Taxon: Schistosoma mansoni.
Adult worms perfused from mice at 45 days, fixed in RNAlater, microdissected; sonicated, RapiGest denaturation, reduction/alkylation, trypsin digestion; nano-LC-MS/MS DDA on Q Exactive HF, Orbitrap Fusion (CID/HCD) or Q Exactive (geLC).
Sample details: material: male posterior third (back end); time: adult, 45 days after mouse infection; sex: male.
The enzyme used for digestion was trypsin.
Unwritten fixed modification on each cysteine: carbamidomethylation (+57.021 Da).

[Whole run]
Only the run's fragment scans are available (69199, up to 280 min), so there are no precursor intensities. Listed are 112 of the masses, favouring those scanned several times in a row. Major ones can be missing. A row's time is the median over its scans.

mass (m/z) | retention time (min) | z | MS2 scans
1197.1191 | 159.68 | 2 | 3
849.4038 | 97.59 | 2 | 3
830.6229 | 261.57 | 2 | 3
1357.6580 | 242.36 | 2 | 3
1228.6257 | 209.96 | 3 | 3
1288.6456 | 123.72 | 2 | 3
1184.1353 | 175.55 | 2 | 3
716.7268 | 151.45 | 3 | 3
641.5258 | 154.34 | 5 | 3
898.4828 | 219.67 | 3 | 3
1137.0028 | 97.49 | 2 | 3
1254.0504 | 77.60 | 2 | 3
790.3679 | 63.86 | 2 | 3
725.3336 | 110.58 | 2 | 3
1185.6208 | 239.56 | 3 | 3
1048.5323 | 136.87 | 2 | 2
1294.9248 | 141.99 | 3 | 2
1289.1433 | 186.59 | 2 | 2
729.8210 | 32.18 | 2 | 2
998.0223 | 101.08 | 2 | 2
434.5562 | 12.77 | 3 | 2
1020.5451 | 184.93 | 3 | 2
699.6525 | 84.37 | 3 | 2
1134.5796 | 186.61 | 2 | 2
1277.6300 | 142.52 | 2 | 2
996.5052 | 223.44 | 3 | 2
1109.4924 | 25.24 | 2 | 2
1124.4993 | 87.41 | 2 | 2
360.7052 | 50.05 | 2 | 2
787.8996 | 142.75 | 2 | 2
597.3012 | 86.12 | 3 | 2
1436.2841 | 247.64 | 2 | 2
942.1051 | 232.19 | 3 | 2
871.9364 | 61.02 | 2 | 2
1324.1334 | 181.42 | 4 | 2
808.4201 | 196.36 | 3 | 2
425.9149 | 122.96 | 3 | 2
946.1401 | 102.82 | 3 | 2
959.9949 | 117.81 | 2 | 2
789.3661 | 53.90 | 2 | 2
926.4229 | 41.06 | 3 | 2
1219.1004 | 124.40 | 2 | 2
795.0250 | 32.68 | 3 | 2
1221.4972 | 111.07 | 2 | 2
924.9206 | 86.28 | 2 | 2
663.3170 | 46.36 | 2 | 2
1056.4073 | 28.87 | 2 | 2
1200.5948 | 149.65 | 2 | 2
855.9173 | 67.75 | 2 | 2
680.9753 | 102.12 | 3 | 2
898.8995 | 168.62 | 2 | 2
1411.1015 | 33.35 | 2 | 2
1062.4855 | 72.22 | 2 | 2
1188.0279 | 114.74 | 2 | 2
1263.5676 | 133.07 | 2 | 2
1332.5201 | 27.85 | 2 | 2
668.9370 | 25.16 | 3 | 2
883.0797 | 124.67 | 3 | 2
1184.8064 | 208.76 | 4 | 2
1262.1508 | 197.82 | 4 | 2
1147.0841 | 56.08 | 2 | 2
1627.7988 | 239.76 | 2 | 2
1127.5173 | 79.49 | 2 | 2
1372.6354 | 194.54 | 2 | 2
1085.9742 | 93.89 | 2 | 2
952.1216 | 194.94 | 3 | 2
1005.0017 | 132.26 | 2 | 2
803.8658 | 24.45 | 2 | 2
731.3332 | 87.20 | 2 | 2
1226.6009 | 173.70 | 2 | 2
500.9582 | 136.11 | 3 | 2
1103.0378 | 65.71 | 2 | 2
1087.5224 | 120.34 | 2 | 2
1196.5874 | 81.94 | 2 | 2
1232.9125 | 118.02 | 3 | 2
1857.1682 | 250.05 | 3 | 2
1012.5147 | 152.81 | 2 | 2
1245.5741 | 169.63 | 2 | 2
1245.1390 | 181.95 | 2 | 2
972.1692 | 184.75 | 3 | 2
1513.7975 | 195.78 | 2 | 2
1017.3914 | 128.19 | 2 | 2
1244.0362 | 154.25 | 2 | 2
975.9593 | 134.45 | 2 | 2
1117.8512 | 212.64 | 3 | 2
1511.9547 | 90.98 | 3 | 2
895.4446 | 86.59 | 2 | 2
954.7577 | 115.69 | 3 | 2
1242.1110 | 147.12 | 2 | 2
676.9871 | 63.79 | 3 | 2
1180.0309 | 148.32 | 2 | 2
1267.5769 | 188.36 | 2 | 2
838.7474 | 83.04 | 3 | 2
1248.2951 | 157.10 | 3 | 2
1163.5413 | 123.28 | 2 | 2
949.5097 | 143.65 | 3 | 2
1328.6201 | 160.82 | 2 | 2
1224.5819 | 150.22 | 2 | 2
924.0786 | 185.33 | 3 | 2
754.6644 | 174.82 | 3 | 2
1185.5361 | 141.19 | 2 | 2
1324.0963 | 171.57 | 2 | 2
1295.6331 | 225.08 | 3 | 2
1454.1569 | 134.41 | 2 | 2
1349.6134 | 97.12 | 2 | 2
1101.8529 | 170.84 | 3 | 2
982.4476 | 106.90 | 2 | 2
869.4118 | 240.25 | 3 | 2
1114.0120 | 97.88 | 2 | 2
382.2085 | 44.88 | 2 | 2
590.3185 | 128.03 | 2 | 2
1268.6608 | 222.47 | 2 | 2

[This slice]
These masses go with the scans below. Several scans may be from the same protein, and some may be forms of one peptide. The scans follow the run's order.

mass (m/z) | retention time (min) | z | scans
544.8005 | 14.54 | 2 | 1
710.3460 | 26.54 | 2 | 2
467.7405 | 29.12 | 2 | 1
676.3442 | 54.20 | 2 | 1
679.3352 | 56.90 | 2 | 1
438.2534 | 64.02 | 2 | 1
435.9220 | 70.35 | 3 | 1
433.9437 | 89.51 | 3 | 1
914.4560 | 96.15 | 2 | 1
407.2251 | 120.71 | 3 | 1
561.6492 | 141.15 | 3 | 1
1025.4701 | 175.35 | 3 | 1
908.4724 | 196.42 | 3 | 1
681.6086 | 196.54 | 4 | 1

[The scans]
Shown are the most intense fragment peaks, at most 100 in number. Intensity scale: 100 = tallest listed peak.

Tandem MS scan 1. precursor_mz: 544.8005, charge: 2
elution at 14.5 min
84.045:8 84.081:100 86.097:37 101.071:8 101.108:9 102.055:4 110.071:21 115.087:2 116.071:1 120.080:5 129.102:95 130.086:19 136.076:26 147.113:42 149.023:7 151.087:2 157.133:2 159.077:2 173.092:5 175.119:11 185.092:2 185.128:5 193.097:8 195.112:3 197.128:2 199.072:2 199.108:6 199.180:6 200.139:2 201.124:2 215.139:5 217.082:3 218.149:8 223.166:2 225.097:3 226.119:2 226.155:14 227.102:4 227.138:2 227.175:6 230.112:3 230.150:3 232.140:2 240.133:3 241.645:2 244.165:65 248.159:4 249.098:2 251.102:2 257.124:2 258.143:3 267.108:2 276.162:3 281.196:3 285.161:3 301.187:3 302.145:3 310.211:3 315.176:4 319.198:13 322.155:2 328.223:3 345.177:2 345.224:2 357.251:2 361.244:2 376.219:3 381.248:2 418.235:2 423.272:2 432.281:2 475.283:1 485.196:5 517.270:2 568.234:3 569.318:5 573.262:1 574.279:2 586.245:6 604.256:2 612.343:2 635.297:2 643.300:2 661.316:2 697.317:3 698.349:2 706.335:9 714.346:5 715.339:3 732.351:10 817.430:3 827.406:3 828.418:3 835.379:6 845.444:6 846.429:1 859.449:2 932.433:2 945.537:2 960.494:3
Leading candidate: KTDTQSAIPK
Confidence: almost certain, 99%
Protein: Large ribosomal subunit protein uL30 (A0A3Q0KJS8)
Fragment ions:
84.05: immonium Q-NH3
84.08: immonium K-NH3
86.10: immonium L/I
101.07: immonium Q
101.11: a1+
129.10: y1-H2O+
130.09: y1-NH3+
147.11: y1+
226.16: y2-H2O+
227.14: y2-NH3+
230.15: b2+
244.17: y2+
322.16: b6-H2O++
345.18: b3+
357.25: y3+
574.28: b5+
643.30: b6-H2O+
661.32: b6+
714.35: b7-H2O+
732.35: b7+
828.42: b8-NH3+
845.44: b8+
859.45: y8+
960.49: y9+

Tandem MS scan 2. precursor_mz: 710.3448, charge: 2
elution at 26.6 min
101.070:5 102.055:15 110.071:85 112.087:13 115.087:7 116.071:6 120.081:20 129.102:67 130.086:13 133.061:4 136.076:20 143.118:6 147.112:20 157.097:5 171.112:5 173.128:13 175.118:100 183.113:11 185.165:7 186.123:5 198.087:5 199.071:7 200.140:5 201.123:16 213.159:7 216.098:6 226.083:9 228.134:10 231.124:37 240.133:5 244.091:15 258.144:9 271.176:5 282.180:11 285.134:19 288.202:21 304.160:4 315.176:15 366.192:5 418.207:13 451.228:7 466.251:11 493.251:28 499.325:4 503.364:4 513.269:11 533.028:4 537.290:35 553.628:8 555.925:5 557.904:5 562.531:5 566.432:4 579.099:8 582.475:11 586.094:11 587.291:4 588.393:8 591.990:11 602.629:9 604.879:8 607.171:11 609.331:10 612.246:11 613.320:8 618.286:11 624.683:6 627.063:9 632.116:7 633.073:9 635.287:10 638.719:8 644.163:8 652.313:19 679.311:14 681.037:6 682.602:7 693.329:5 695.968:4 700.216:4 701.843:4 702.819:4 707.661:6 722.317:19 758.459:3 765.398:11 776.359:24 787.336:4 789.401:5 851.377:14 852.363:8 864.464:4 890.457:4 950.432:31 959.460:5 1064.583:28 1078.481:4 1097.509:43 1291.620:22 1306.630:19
Leading candidate: GKHFVEGGDFGNR
Confidence: highly likely, 95%
Protein: Large ribosomal subunit protein uL30 (A0A3Q0KJS8)
Fragment ions:
102.06: immonium E
110.07: immonium H
112.09: immonium R-NH3
120.08: immonium F
175.12: y1+
186.12: b2+
226.08: int EGG-H2O
244.09: int EGG
493.25: y4+
722.32: y7+
851.38: y8+
950.43: y9+
1097.51: y10+

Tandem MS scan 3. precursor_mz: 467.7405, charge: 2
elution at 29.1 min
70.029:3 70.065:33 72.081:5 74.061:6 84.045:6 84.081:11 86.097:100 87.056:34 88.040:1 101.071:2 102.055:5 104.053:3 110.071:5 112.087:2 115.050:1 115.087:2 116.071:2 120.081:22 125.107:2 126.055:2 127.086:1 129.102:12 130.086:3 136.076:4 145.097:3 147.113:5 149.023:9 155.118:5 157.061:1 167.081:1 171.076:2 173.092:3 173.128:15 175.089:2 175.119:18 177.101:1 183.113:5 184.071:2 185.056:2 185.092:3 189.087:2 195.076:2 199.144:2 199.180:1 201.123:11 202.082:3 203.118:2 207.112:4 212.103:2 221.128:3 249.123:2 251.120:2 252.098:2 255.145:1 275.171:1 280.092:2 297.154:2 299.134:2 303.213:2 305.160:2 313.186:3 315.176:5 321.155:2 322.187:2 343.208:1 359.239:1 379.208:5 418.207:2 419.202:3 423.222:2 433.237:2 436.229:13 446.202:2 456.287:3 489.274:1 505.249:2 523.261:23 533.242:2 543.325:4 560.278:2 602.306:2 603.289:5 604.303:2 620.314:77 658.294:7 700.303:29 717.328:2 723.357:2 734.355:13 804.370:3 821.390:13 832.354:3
Leading candidate: LSNPSGGFR
Confidence: almost certain, 99%
Protein: Large ribosomal subunit protein uL30 (A0A3Q0KJS8)
Fragment ions:
70.07: immonium P
86.10: immonium L/I
87.06: immonium N
112.09: immonium R-NH3
115.05: int GG
120.08: immonium F
167.08: int PS-H2O
173.13: a2+
175.12: y1+
183.11: b2-H2O+
184.07: int SN-H2O
185.09: int PS
201.12: b2+
202.08: int SN
212.10: int NP
297.15: b3-H2O+
299.13: int SNP
305.16: y2-NH3+
322.19: y2+
379.21: y3+
419.20: y4-NH3+
436.23: y4+
446.20: int PSGGF
505.25: y5-H2O+
523.26: y5+
602.31: y6-H2O+
603.29: y6-NH3+
620.31: y6+
717.33: y7-NH3+
734.36: y7+
804.37: y8-NH3+
821.39: y8+

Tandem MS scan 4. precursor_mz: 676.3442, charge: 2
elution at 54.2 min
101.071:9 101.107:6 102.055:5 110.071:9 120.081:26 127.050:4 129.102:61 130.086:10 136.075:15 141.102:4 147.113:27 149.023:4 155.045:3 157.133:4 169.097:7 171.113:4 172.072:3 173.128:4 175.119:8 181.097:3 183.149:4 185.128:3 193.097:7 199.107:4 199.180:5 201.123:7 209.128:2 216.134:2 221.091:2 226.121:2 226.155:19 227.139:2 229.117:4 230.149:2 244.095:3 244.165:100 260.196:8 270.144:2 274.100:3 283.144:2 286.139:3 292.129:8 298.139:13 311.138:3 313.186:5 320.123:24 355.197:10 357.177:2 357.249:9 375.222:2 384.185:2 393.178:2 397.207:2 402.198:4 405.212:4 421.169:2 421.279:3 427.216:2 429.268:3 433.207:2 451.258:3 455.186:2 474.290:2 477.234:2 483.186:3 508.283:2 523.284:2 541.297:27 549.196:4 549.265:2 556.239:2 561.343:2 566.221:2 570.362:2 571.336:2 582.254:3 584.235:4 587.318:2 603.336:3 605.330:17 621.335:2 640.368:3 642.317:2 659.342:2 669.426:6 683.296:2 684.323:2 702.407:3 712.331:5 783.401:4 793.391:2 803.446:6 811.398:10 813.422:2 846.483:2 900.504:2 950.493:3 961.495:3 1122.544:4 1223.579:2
Leading candidate: KTGDFYVPAEPK
Confidence: highly likely, 90%
Protein: Large ribosomal subunit protein uL30 (A0A3Q0KJS8)
Fragment ions:
101.11: a1+
102.06: immonium E
120.08: immonium F
129.10: y1-H2O+
130.09: y1-NH3+
136.08: immonium Y
141.10: int PA-CO
147.11: y1+
169.10: int PA
226.16: y2-H2O+
227.14: y2-NH3+
230.15: b2+
244.17: y2+
270.14: b3-NH3+
283.14: int FY-CO
298.14: int PAE
311.14: int FY
320.12: int GDF
355.20: y3-H2O+
384.19: b4-H2O+
397.21: int VPAE
402.20: b4+
421.17: int TGDF
427.22: y4-NH3+
483.19: int GDFY
523.28: y5-H2O+
541.30: y5+
549.27: b5+
640.37: y6+
712.33: b6+
783.40: a7+
793.39: b7-H2O+
811.40: b7+
950.49: y8+
1122.54: y10+

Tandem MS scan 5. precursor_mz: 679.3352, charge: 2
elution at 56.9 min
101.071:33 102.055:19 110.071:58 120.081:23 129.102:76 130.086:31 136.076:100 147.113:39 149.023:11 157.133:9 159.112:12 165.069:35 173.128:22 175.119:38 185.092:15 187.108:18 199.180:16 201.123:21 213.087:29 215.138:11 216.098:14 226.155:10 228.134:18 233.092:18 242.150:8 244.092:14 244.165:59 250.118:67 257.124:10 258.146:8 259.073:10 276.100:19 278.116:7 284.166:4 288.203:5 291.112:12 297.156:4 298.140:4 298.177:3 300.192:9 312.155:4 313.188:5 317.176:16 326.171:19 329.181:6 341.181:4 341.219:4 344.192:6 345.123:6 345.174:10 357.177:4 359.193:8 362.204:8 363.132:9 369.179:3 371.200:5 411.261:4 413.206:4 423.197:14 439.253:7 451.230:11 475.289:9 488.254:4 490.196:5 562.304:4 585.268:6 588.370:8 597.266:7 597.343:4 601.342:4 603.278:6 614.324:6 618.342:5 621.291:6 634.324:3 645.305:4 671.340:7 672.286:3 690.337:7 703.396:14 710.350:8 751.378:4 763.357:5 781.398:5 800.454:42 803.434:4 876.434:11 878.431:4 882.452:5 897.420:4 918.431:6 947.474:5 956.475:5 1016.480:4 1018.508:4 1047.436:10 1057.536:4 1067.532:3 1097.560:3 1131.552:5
Leading candidate: M[Oxidation]QSITYSSSIPK
Confidence: almost certain, 99%
Protein: Putative synapsin (A0A3Q0KL50)
Fragment ions:
101.07: immonium Q
129.10: y1-H2O+
130.09: y1-NH3+
136.08: immonium Y
147.11: y1+
226.16: y2-H2O+
244.17: y2+
259.07: b2-NH3+
276.10: b2+
298.18: int SIP
329.18: int QSI
345.12: b3-H2O+
363.13: b3+
618.34: y6+
763.36: b7-CH4SO+
781.40: y7+
882.45: y8+

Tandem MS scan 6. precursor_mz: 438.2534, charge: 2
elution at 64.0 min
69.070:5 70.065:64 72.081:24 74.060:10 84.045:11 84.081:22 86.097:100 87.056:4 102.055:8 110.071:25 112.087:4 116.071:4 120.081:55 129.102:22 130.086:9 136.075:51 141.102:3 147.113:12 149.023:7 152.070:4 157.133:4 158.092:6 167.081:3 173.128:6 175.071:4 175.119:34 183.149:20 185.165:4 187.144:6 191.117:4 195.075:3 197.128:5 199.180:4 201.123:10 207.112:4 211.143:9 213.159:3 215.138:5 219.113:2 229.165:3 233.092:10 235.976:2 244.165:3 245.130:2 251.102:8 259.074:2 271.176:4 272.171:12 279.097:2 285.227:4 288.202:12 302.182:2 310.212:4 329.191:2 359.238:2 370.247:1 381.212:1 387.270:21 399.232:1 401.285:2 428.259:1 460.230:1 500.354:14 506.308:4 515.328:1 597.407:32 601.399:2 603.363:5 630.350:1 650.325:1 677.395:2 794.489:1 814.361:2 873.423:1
Leading candidate: LPVYDIR
Confidence: more likely than not, 80%
Protein: Putative unkempt protein (A0A3Q0KQD0), if the peptide is right
Fragment ions:
70.07: immonium P
72.08: immonium V
86.10: immonium L/I
112.09: immonium R-NH3
136.08: immonium Y
158.09: y1-NH3+
175.12: y1+
183.15: a2+
197.13: int PV
211.14: b2+
251.10: int YD-CO
271.18: y2-NH3+
279.10: int YD
288.20: y2+
310.21: b3+

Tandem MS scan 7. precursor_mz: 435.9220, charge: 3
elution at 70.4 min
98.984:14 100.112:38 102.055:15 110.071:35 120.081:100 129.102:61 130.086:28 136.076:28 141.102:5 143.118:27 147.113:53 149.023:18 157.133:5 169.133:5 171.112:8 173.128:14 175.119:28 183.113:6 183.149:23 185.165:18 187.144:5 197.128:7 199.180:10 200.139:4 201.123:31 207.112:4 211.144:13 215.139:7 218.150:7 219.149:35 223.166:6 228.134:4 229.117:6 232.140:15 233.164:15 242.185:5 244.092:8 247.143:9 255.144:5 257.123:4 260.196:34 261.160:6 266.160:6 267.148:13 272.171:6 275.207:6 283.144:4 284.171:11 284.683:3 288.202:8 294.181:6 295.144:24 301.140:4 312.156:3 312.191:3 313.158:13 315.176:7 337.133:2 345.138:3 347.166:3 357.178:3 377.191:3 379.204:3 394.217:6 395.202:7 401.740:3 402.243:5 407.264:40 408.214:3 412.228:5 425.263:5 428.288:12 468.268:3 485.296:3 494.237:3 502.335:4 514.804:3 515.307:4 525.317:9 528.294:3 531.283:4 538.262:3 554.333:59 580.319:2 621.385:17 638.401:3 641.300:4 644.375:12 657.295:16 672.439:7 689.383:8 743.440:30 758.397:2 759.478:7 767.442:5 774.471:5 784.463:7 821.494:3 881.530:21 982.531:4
Leading candidate: LPLTNELIQHK
Confidence: almost certain, 99%
Protein: Large ribosomal subunit protein uL30 (A0A3Q0KJS8)
Fragment ions:
102.06: immonium E
110.07: immonium H
129.10: y1-H2O+
130.09: y1-NH3+
147.11: y1+
183.15: a2+
211.14: b2+
266.16: y2-H2O+
267.15: y2-NH3+
284.17: y2+
294.18: int PLT-H2O
312.19: int PLT
345.14: int TNE
357.18: int NEL
394.22: y3-H2O+
395.20: y3-NH3+
407.26: b4-H2O+
412.23: y3+
525.32: y4+
638.40: y5+
767.44: y6+
982.53: y8+

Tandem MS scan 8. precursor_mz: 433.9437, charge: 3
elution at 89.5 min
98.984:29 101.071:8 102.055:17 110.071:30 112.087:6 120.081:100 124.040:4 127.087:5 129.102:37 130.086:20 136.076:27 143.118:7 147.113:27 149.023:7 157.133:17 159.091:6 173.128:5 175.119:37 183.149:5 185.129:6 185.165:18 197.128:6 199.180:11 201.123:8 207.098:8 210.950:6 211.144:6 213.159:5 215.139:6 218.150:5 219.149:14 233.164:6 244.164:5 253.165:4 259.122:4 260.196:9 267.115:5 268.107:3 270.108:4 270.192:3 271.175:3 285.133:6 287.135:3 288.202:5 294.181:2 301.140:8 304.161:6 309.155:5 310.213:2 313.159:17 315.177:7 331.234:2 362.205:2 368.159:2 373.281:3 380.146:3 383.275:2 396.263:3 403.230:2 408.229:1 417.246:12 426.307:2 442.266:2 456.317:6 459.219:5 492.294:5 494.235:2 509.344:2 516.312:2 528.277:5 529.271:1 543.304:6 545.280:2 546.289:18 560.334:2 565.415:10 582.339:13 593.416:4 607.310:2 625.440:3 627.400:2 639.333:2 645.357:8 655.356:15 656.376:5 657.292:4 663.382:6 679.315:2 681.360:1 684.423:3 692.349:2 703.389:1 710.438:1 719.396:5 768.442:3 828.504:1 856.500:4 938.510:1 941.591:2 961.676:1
Leading candidate: IIRPLFTQLAK
Confidence: almost certain, 99%
Protein: Serine/threonine protein phosphatase 2A regulatory subunit (G4LUX9)
Fragment ions:
101.07: immonium Q
112.09: immonium R-NH3
120.08: immonium F
129.10: y1-H2O+
130.09: y1-NH3+
147.11: y1+
199.18: a2+
201.12: y2-NH3+
218.15: y2+
288.20: b5-H2O++
331.23: y3+
362.21: int LFT
383.28: b3+
442.27: y4-NH3+
560.33: y5+
565.42: a5+
593.42: b5+
Likely also present: KLAITEVELER/3 at m/z 434.25, with y1+ 175.12, y2+ 304.16, y3+ 417.25, b4+ 426.31, y4+ 546.29, y5+ 645.36

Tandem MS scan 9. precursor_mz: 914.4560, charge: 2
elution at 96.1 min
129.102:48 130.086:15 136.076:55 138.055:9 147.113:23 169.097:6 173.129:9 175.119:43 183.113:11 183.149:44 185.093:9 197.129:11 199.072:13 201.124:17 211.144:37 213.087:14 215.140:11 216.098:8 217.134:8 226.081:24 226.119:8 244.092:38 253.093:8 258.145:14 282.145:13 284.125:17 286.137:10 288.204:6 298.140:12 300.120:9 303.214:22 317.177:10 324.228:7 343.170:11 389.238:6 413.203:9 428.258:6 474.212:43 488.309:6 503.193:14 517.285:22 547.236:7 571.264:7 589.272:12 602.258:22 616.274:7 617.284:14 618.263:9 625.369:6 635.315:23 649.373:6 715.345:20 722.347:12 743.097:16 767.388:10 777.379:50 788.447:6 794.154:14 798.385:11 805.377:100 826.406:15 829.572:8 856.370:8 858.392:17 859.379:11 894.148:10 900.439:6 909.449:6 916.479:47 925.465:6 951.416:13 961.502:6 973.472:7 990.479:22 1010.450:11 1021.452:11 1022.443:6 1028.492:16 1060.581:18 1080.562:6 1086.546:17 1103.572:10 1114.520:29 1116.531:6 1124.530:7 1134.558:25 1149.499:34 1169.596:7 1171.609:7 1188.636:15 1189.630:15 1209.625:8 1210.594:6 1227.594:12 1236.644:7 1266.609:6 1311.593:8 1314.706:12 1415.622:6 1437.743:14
Leading candidate: ENFPLISQTYHTSYK
Confidence: highly likely, 90%
Protein: Putative synapsin (A0A3Q0KL50)
Fragment ions:
129.10: y1-H2O+
130.09: y1-NH3+
136.08: immonium Y
147.11: y1+
216.10: a2+
226.08: b2-H2O+
244.09: b2+
635.32: y5+
798.39: y6+
1010.45: y8-NH3+
1114.52: y9+
1210.59: y10-NH3+
1227.59: y10+
1437.74: y12+

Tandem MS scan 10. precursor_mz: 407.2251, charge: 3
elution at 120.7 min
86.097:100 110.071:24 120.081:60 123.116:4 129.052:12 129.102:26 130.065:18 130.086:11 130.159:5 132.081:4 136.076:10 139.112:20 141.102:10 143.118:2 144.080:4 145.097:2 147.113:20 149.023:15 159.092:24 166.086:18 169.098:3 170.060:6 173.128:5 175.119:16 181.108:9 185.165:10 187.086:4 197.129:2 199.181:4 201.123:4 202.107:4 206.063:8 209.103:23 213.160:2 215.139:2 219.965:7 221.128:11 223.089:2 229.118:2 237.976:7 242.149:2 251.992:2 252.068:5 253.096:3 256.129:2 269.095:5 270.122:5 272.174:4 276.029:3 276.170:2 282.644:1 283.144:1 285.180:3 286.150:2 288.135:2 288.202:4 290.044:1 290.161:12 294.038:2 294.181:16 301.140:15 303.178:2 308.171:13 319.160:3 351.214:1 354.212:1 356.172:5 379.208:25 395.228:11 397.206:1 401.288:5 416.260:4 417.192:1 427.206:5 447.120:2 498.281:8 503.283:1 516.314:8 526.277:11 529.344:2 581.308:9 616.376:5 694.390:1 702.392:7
Leading candidate: HAVAFLWTFK
Confidence: almost certain, 99%
Protein: Large ribosomal subunit protein uL30 (A0A3Q0KJS8)
Fragment ions:
86.10: immonium L/I
110.07: immonium H
120.08: immonium F
129.10: y1-H2O+
130.09: y1-NH3+
147.11: y1+
159.09: immonium W
181.11: a2+
209.10: b2+
242.15: int AVA
270.12: int WT-H2O
276.17: y2-H2O+
282.64: y4-NH3++
288.14: int WT
290.16: b3-H2O+
294.18: y2+
308.17: b3+
351.21: a4+
379.21: b4+
395.23: y3+
498.28: a5+
526.28: b5+
581.31: y4+
694.39: y5+

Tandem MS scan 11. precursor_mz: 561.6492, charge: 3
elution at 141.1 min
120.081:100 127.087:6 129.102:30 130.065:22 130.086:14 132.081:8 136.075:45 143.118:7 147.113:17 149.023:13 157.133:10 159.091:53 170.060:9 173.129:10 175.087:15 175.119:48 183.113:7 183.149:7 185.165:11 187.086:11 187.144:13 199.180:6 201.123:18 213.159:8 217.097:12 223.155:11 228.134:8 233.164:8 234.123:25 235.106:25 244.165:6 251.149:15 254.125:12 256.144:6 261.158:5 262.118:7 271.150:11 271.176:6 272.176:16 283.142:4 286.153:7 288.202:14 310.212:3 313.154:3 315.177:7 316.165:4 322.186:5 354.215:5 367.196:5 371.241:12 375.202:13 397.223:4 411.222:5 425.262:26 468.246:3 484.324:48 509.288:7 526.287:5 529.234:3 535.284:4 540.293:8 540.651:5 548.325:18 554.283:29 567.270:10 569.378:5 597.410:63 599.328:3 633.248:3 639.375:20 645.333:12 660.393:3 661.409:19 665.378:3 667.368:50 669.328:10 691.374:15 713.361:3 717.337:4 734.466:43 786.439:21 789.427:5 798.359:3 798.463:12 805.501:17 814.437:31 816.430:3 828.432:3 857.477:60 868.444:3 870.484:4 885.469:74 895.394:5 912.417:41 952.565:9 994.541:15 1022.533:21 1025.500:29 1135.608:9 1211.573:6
Leading candidate: NRPWLFAHLLM[Oxidation]IR
Confidence: almost certain, 99%
Protein: Putative synapsin (A0A3Q0KL50)
Fragment ions:
120.08: immonium F
159.09: immonium W
175.12: y1+
254.13: b2-NH3+
271.15: b2+
271.18: y2-NH3+
288.20: y2+
322.19: int AHL
371.24: y3-CH4SO+
397.22: int PWL
484.32: y4-CH4SO+
526.29: a4+
548.33: y4+
554.28: b4+
597.41: y5-CH4SO+
639.38: a5+
661.41: y5+
667.37: b5+
734.47: y6-CH4SO+
786.44: a6+
798.46: y6+
805.50: y7-CH4SO+
814.44: b6+
857.48: a7+
868.44: b7-NH3+
885.47: b7+
994.54: a8+
1022.53: b8+
1135.61: b9+
Likely also present: NFLVWINEEDHIR/3 at m/z 562.29, with b2+ 262.12, b3+ 375.20, y3+ 425.26, y5+ 669.33, y7+ 912.42, y8+ 1025.50, y9+ 1211.57

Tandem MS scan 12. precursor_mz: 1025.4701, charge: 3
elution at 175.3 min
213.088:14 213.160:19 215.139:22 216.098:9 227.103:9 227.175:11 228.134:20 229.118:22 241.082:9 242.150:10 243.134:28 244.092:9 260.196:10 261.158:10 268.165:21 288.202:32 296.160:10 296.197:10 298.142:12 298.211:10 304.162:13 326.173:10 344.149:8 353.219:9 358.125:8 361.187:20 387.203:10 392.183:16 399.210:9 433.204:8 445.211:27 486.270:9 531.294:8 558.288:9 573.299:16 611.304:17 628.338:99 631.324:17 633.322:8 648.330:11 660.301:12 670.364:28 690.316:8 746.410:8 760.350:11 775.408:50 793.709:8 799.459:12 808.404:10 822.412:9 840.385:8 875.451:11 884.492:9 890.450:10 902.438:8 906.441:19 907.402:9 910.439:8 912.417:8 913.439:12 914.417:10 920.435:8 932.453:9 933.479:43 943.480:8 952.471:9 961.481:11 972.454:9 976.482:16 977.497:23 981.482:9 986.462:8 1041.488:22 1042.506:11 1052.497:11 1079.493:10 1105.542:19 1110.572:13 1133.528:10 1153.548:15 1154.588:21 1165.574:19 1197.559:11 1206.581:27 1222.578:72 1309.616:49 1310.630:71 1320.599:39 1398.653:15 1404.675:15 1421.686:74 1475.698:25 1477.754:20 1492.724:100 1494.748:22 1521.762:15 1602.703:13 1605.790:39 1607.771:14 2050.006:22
Leading candidate: no peptide assigned

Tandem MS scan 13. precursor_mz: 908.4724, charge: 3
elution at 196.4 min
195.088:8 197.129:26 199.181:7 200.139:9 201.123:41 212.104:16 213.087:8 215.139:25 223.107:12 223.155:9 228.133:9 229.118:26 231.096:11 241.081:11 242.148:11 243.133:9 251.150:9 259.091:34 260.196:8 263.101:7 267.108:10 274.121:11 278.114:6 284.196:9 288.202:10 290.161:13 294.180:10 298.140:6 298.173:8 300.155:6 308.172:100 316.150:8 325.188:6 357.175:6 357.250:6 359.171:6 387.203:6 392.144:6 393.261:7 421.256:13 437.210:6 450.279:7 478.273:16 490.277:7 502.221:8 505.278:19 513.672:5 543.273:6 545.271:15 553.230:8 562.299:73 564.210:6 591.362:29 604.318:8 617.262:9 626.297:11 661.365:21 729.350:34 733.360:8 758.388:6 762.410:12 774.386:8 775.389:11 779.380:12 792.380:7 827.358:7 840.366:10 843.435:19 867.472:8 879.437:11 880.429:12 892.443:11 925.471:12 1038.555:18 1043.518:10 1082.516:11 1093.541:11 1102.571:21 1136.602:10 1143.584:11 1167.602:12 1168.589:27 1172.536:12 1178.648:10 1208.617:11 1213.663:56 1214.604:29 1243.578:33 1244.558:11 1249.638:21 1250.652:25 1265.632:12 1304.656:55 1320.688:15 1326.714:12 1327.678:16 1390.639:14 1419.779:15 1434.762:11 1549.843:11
Leading candidate: LGHLGLICVEDLVHEIYTVGPNFK
Confidence: highly likely, 90%
Protein: Large ribosomal subunit protein uL30 (A0A3Q0KJS8)
Fragment ions:
284.20: int LGL
290.16: b3-H2O+
294.18: y2+
308.17: b3+
359.17: int PNF
387.20: int LIC
393.26: a4+
421.26: b4+
450.28: a5+
478.27: b5+
505.28: y4+
545.27: y5-NH3+
562.30: y5+
591.36: b6+
604.32: b11++
661.37: y6+
762.41: y7+
843.44: b15++
925.47: y8+
1038.56: y9+
1143.58: y20-NH3++
1167.60: y10+
1208.62: y21++
1304.66: y11+
1320.69: b12+
1419.78: b13+

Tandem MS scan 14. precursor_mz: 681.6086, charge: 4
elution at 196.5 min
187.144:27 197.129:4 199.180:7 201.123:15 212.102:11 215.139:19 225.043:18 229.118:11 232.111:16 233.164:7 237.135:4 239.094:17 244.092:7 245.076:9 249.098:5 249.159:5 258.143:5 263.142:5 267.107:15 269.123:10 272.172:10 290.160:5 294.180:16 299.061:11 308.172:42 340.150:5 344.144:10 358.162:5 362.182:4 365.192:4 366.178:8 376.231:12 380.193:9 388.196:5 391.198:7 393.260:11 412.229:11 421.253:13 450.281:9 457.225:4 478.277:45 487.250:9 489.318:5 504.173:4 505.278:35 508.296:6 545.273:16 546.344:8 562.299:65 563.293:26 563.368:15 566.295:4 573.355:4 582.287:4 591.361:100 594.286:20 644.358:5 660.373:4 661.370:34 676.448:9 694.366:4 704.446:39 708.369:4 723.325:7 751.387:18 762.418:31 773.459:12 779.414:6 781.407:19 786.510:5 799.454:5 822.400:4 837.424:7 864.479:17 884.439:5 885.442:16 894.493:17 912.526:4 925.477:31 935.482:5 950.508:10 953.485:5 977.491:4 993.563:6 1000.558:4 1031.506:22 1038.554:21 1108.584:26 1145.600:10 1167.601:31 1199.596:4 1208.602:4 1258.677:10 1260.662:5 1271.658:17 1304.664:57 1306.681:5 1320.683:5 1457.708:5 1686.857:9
The same neutral mass as scan 13, at another charge and at about the same time. The peaks in common include that scan's y4+, y5+, y6+, y7+, y8+, y9+, y10+ and y11+.
Leading candidate: LGHLGLICVEDLVHEIYTVGPNFK
Confidence: almost certain, 99%
Protein: Large ribosomal subunit protein uL30 (A0A3Q0KJS8)
Fragment ions:
201.12: int TV
212.10: int PN
229.12: int VE
237.14: int VH
245.08: int ED
249.10: int HE-H2O
258.14: int TVG
267.11: int HE
269.12: int GPN
290.16: b3-H2O+
294.18: y2+
308.17: b3+
340.15: int EDL-H2O
344.14: int VED
358.16: int EDL
362.18: int HEI-H2O
365.19: int GHLG
366.18: int VHE
380.19: int HEI
391.20: y3-NH3+
393.26: a4+
421.25: b4+
450.28: a5+
478.28: b5+
504.17: int CVED
505.28: y4+
545.27: y5-NH3+
562.30: y5+
563.37: a6+
573.36: b6-H2O+
591.36: b6+
661.37: y6+
676.45: a7+
704.45: b7+
762.42: y7+
864.48: b8+
925.48: y8+
1038.55: y9+
1167.60: y10+
1304.66: y11+
1320.68: b12+

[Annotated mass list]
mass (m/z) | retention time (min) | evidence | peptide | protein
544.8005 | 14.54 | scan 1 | KTDTQSAIPK | Large ribosomal subunit protein uL30 (A0A3Q0KJS8)
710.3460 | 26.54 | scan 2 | GKHFVEGGDFGNR | Large ribosomal subunit protein uL30 (A0A3Q0KJS8)
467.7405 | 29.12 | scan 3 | LSNPSGGFR | Large ribosomal subunit protein uL30 (A0A3Q0KJS8)
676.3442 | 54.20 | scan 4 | KTGDFYVPAEPK | Large ribosomal subunit protein uL30 (A0A3Q0KJS8)
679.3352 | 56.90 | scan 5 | M[Oxidation]QSITYSSSIPK | Putative synapsin (A0A3Q0KL50)
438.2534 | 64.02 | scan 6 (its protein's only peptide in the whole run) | LPVYDIR (uncertain) | Putative unkempt protein (A0A3Q0KQD0), if the peptide is right (rests on one peptide)
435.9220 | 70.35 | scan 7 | LPLTNELIQHK | Large ribosomal subunit protein uL30 (A0A3Q0KJS8)
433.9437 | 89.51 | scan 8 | IIRPLFTQLAK | Serine/threonine protein phosphatase 2A regulatory subunit (G4LUX9)
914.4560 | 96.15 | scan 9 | ENFPLISQTYHTSYK | Putative synapsin (A0A3Q0KL50)
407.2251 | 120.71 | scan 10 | HAVAFLWTFK | Large ribosomal subunit protein uL30 (A0A3Q0KJS8)
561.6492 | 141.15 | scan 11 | NRPWLFAHLLM[Oxidation]IR | Putative synapsin (A0A3Q0KL50)
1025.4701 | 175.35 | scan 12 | unknown | -
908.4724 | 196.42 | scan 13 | LGHLGLICVEDLVHEIYTVGPNFK | Large ribosomal subunit protein uL30 (A0A3Q0KJS8)
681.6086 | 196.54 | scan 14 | LGHLGLICVEDLVHEIYTVGPNFK | Large ribosomal subunit protein uL30 (A0A3Q0KJS8)

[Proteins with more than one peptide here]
- Scans 1, 2, 3, 4, 7, 10, 13 and 14: 7 peptides of Large ribosomal subunit protein uL30 (A0A3Q0KJS8). These scans cover residues 6-15, 82-93, 172-225 and 228-240 of its 252 residues.
- Scans 5, 9 and 11: 3 peptides of Putative synapsin (A0A3Q0KL50). These scans cover residues 283-295, 301-315 and 473-484 of its 783 residues.